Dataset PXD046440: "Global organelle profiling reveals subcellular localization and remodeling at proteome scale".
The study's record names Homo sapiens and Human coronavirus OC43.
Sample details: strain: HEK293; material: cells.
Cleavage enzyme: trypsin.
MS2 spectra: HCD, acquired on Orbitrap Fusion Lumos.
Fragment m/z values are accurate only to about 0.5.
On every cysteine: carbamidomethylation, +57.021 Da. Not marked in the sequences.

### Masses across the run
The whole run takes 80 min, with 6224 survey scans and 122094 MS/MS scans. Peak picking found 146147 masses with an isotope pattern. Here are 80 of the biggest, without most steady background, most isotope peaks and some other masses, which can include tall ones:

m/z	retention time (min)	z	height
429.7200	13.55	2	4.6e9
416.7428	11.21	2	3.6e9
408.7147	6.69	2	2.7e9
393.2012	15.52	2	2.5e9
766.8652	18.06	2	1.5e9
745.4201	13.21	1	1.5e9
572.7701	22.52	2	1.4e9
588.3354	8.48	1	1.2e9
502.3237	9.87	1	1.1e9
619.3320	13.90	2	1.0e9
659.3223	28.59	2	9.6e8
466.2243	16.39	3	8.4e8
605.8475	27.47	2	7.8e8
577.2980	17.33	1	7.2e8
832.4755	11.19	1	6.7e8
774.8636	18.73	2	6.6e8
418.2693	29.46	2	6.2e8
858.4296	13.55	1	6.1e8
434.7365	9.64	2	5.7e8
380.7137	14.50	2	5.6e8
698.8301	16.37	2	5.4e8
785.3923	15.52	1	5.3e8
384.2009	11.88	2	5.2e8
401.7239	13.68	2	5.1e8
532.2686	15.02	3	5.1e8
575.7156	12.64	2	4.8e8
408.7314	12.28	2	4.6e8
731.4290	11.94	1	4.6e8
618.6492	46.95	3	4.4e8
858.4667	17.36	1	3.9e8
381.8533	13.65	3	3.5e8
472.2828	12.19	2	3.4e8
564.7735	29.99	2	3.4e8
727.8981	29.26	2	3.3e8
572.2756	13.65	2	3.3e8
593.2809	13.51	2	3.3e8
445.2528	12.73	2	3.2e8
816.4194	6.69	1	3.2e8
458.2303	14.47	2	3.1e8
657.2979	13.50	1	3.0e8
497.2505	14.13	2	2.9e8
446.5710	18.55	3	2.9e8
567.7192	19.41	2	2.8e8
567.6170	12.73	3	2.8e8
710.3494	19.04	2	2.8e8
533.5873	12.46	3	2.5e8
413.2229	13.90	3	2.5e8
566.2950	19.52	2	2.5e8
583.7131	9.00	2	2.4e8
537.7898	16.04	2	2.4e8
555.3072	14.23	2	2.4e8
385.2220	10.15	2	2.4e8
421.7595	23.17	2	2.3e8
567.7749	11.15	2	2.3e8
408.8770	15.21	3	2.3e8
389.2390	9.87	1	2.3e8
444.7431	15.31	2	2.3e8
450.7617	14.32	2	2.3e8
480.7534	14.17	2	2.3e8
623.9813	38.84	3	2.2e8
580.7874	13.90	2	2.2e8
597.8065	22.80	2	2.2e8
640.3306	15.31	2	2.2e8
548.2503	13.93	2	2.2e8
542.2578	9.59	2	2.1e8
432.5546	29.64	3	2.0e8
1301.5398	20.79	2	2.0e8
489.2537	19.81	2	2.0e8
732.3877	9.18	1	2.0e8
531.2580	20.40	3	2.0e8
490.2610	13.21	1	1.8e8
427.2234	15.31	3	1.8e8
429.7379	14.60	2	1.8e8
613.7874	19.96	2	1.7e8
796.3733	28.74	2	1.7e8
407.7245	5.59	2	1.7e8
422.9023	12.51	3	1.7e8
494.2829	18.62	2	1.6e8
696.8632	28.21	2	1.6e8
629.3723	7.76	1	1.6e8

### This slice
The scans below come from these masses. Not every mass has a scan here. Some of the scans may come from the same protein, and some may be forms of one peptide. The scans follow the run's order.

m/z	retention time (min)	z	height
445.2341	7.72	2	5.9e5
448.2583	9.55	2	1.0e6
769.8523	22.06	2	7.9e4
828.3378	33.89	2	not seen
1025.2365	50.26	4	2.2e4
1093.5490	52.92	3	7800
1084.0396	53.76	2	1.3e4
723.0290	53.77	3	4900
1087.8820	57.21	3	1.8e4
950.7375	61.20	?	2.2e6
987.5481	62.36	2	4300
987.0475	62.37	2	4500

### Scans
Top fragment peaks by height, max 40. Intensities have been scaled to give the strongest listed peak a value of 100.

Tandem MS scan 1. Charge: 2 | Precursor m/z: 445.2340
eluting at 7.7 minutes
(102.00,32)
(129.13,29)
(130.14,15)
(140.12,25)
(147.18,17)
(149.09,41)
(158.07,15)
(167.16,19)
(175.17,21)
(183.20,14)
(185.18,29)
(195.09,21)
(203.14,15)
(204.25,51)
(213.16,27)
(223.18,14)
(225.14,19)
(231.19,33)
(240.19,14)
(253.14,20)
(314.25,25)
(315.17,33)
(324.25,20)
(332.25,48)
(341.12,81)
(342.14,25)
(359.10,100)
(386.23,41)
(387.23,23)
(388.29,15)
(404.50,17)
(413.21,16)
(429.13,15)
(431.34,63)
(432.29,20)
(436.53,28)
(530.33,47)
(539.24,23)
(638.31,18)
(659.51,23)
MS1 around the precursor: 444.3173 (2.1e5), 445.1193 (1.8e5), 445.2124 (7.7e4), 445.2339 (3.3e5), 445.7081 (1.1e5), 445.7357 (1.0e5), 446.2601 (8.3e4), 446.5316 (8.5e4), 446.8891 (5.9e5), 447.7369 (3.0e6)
Marked peaks:
147.18,y1
204.25,y2
431.34,y4
530.33,y5
659.51,y6
231.19,b2
129.13,y1-H2O
314.25,y3-H2O
213.16,b2-H2O
102.00,a1
203.14,a2
332.25,y3 or a3
436.53,p-H2O++
432.29,y4 M+1
Peptide: ETEVVQGK (0.99)
Source protein: Trophoblast glycoprotein (TPBG, Q13641)

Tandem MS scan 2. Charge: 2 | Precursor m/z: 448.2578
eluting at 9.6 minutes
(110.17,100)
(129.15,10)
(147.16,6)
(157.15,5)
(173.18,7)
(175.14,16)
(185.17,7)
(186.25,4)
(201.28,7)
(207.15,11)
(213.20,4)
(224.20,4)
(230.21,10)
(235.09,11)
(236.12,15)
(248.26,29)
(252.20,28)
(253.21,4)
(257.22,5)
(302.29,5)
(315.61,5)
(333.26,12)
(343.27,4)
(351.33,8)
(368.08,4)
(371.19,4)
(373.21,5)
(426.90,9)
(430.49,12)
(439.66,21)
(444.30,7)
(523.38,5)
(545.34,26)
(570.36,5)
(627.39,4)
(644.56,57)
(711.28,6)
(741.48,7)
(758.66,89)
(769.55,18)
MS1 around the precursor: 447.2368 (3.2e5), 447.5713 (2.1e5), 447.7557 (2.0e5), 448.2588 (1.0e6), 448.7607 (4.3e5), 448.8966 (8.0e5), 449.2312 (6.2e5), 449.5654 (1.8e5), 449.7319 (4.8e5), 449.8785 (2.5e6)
Marked peaks:
175.14,y1
373.21,y3
444.30,y4
545.34,y5
644.56,y6
758.66,y7
252.20,b2
351.33,b3
523.38,b5
157.15,y1-H2O
257.22,y2-NH3
627.39,y6-NH3
741.48,y7-NH3
235.09,b2-NH3
333.26,b3-H2O
224.20,a2
439.66,p-H2O++
Peptide: HNVTAVVR (0.99)
Source protein: Dual specificity protein phosphatase CDC14A (CDC14A, Q9UNH5)

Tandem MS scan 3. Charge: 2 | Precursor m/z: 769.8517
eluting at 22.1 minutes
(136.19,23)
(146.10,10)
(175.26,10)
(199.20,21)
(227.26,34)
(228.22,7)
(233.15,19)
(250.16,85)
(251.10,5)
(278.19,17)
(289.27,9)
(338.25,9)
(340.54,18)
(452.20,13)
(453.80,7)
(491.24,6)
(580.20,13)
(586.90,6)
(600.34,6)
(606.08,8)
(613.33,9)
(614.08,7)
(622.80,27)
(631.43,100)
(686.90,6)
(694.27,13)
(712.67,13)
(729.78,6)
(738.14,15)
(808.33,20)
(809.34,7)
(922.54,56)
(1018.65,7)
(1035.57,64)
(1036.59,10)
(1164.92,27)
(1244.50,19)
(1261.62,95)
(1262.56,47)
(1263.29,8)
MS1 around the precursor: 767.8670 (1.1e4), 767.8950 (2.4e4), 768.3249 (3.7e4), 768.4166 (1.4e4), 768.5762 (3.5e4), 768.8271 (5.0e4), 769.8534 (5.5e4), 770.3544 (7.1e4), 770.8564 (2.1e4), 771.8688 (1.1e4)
Marked peaks:
175.26,y1
289.27,y2
452.20,y3
580.20,y4
694.27,y5
808.33,y6
922.54,y7
1035.57,y8
1261.62,y10
631.43,y10++
278.19,b2
1018.65,y8-NH3
1244.50,y10-NH3
600.34,b5-NH3
250.16,a2
136.19,imm(Y)
809.34,y6 M+1
1036.59,y8 M+1
1262.56,y10 M+1
Peptide: NYPELNNNQYNR (0.99)
Source protein: Dual specificity protein phosphatase CDC14A (CDC14A, Q9UNH5)

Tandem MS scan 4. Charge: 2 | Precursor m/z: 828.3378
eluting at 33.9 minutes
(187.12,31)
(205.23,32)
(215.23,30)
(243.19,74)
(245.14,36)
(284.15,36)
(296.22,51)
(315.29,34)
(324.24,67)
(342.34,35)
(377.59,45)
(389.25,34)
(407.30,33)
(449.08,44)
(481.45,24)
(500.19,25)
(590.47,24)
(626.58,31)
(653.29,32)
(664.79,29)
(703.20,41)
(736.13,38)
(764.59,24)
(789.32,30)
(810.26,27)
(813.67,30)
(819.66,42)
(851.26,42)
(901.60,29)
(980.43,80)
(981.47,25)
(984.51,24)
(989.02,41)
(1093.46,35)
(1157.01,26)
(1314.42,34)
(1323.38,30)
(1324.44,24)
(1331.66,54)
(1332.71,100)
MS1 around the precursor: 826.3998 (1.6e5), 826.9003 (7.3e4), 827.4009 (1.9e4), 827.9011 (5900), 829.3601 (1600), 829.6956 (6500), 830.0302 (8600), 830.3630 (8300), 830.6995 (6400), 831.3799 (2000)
Marked peaks:
407.30,y3
736.13,y6
851.26,y7
980.43,y8
1093.46,y9
205.23,b2
449.08,b4
187.12,b2-H2O
819.66,p-H2O++
981.47,y8 M+1
Peptide: FGEDNLEDDDVEMK (0.99)
Source protein: Dual specificity protein phosphatase CDC14A (CDC14A, Q9UNH5)

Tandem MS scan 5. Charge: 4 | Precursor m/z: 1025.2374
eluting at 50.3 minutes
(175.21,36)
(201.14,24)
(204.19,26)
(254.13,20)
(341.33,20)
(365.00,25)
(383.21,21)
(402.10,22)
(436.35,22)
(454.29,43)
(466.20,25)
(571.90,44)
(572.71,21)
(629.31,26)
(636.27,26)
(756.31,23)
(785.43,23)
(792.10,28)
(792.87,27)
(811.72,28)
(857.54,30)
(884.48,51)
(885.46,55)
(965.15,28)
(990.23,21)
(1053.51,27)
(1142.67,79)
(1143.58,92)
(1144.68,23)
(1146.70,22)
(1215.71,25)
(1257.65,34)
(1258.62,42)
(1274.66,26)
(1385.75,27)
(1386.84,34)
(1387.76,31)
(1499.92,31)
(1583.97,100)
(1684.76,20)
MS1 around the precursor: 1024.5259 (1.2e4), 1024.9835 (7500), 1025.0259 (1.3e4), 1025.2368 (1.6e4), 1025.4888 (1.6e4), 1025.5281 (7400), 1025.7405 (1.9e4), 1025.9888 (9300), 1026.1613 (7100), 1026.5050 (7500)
Marked peaks:
175.21,y1
756.31,y6
1142.67,y9
571.90,y9++
1257.65,y10
1385.75,y11
857.54,y15++
965.15,y17++
1215.71,y22++
201.14,b2
785.43,b8
383.21,y3-H2O
254.13,b3-H2O
341.33,b4-H2O
454.29,b5-H2O
629.31,y10++ or b12++
Peptide: EAASLLEAGEERPGEQSQGTQSQGSALQDPECFAHLLR via the M+1 peak (0.30)
Source protein: Menin (MEN1, O00255), if the peptide is right

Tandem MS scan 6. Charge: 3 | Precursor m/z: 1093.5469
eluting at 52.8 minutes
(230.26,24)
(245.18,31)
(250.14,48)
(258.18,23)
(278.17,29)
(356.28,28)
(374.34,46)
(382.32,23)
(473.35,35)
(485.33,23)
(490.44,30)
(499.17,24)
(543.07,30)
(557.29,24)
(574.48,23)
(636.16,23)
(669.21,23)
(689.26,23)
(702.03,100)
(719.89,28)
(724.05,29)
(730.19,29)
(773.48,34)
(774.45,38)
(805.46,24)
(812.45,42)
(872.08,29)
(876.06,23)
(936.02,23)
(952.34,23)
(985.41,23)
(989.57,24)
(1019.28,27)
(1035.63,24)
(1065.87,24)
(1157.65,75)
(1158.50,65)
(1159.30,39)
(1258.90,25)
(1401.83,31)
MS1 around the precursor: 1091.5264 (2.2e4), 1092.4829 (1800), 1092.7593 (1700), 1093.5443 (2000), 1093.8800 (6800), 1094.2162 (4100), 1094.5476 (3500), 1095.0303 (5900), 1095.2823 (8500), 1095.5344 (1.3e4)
Marked peaks:
374.34,y3
473.35,y4
574.48,y5
773.48,y7
1157.65,y11
1401.83,y13
730.19,y14++
1065.87,y21++
278.17,b2
636.16,b5
1035.63,b10
258.18,y2-NH3
356.28,y3-H2O
557.29,y5-NH3
689.26,b6-H2O
250.14,a2
1158.50,y11 M+1
Peptide: NYTQEASLGALQNLTAGSGPM(ox)PTSVAQTVVQK via the M+1 peak (0.70); or NYTQEASLGALQN(deam)LTAGSGPM(ox)PTSVAQTVVQK (0.10); or NYTQEASLGALQ(deam)NLTAGSGPM(ox)PTSVAQTVVQK (0.05)
Source protein: Plakophilin-2 (PKP2, Q99959)

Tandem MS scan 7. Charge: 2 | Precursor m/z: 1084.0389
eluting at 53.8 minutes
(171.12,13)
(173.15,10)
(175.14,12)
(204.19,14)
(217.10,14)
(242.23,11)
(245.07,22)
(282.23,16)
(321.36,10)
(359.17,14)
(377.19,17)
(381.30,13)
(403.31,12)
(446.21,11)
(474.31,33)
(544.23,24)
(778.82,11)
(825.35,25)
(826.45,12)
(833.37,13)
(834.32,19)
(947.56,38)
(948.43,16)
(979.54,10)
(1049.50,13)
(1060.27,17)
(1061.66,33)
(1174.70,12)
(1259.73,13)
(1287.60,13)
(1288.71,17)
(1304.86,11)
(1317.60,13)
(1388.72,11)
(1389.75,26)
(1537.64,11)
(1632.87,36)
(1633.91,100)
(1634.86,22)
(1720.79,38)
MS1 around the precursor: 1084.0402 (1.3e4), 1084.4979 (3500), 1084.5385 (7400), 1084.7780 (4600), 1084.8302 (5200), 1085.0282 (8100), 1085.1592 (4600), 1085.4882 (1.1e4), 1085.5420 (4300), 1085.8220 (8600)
Marked peaks:
175.14,y1
474.31,y4
833.37,y8
947.56,y9
1287.60,y12
1388.72,y13
1632.87,y15
1317.60,b13-NH3
359.17,b4-H2O or y3-H2O
377.19,b4 or y3
948.43,y9 M+1
Peptide: AGFTASPFTNLLNGSSQPTTR (0.90)
Source protein: Dual specificity protein phosphatase CDC14A (CDC14A, Q9UNH5)

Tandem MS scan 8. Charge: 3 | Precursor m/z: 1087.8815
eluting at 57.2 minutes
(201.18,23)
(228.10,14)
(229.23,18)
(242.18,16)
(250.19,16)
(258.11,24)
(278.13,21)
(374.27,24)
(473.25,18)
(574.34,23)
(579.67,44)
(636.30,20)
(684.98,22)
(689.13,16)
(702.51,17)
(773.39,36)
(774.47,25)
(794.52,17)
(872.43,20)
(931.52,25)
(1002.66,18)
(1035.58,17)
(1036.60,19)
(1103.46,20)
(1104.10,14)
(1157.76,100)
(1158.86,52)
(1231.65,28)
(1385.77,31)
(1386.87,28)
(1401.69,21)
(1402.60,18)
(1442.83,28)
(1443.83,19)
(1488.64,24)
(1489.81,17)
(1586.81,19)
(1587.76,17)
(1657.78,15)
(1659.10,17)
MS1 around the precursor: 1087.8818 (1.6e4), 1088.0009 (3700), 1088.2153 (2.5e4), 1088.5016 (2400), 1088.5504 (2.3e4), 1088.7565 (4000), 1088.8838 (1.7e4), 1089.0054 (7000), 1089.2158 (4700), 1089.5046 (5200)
Marked peaks:
374.27,y3
473.25,y4
574.34,y5
702.51,y6
773.39,y7
872.43,y8
1157.76,y11
579.67,y11++
1385.77,y13
1442.83,y14
1657.78,y17
278.13,b2
636.30,b5
1035.58,b10
258.11,y2-NH3
250.19,a2
1586.81,y16 or b15-H2O
1158.86,y11 M+1
1386.87,y13 M+1
1443.83,y14 M+1
Peptide: NYTQEASLGALQNLTAGSGPMPTSVAQTVVQK (0.90)
Source protein: Plakophilin-2 (PKP2, Q99959)

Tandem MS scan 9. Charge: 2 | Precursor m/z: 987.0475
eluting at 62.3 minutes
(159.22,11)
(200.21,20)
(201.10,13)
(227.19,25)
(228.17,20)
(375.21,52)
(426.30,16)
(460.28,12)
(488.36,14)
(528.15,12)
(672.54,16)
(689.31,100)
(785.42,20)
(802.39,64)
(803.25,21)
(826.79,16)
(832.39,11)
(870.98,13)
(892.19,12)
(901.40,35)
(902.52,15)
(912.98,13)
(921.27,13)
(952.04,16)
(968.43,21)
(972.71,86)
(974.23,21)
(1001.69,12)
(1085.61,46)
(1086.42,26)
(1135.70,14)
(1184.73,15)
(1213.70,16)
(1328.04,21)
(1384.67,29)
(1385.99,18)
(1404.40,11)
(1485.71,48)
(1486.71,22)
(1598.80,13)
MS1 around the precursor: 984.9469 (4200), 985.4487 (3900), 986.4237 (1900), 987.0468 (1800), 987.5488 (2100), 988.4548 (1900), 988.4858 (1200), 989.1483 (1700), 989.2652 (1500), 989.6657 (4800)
Marked peaks:
689.31,y7
802.39,y8
901.40,y9
972.71,y10
1085.61,y11
1213.70,y12
1384.67,y14
1485.71,y15
1598.80,y16
375.21,b3
488.36,b4
1001.69,b9
785.42,y8-NH3
921.27,y18-H2O++
200.21,a2
460.28,a4
803.25,y8 M+1
902.52,y9 M+1
1086.42,y11 M+1
1486.71,y15 M+1
Peptide: NLFLTGNQLAVLPAGAFAR (0.99)
Source protein: Trophoblast glycoprotein (TPBG, Q13641)

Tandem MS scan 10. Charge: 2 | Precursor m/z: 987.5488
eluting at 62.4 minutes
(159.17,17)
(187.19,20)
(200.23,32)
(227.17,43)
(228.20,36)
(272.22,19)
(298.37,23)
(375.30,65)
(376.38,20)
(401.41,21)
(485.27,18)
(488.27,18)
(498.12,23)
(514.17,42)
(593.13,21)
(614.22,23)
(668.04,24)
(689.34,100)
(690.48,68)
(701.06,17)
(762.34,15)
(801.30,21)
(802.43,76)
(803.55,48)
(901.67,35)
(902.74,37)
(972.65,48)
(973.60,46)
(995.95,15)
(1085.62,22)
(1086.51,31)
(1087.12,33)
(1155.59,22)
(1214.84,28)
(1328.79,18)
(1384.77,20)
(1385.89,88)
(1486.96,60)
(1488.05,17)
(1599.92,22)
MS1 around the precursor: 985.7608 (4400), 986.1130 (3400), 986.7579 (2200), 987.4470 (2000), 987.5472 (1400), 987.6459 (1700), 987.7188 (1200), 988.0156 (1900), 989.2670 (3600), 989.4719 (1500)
Against scan 9, the neutral mass is about 1.00 Da heavier. Recurring here: that scan's b3, b4, y7, y8, y9, y10 and y11.
Marked peaks:
689.34,y7
802.43,y8
901.67,y9
972.65,y10
1085.62,y11
1214.84,y12
1328.79,y13
1385.89,y14
1486.96,y15
1599.92,y16
375.30,b3
488.27,b4
1155.59,b11-NH3
200.23,a2
376.38,b3 M+1
803.55,y8 M+1
1488.05,y15 M+1
Peptide: NLFLTGNQ(deam)LAVLPAGAFAR (0.75); or NLFLTGN(deam)QLAVLPAGAFAR (0.15)
The fragments leave the site open.
Source protein: Trophoblast glycoprotein (TPBG, Q13641)

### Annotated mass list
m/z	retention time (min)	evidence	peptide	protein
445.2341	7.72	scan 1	ETEVVQGK	TPBG
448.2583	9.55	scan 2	HNVTAVVR	CDC14A
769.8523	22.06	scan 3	NYPELNNNQYNR	CDC14A
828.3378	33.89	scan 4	FGEDNLEDDDVEMK	CDC14A
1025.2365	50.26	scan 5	EAASLLEAGEERPGEQSQGTQSQGSALQDPECFAHLLR via the M+1 peak (only a guess)	MEN1, if the peptide is right
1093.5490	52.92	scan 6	NYTQEASLGALQNLTAGSGPM(ox)PTSVAQTVVQK via the M+1 peak (modification uncertain)	PKP2
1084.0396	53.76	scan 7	AGFTASPFTNLLNGSSQPTTR	CDC14A
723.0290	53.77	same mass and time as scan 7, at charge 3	AGFTASPFTNLLNGSSQPTTR	CDC14A
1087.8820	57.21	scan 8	NYTQEASLGALQNLTAGSGPMPTSVAQTVVQK	PKP2
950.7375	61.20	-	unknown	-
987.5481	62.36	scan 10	NLFLTGNQ(deam)LAVLPAGAFAR (site uncertain)	TPBG
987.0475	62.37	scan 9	NLFLTGNQLAVLPAGAFAR	TPBG

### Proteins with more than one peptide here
- Scans 1, 9 and 10: 2 peptides of Trophoblast glycoprotein (TPBG, Q13641). These scans cover residues 95-113 and 311-318 of its 420 residues.
- Scans 2, 3, 4 and 7: 4 peptides of Dual specificity protein phosphatase CDC14A (CDC14A, Q9UNH5). These scans cover residues 219-226, 377-390 and 506-538 of its 594 residues.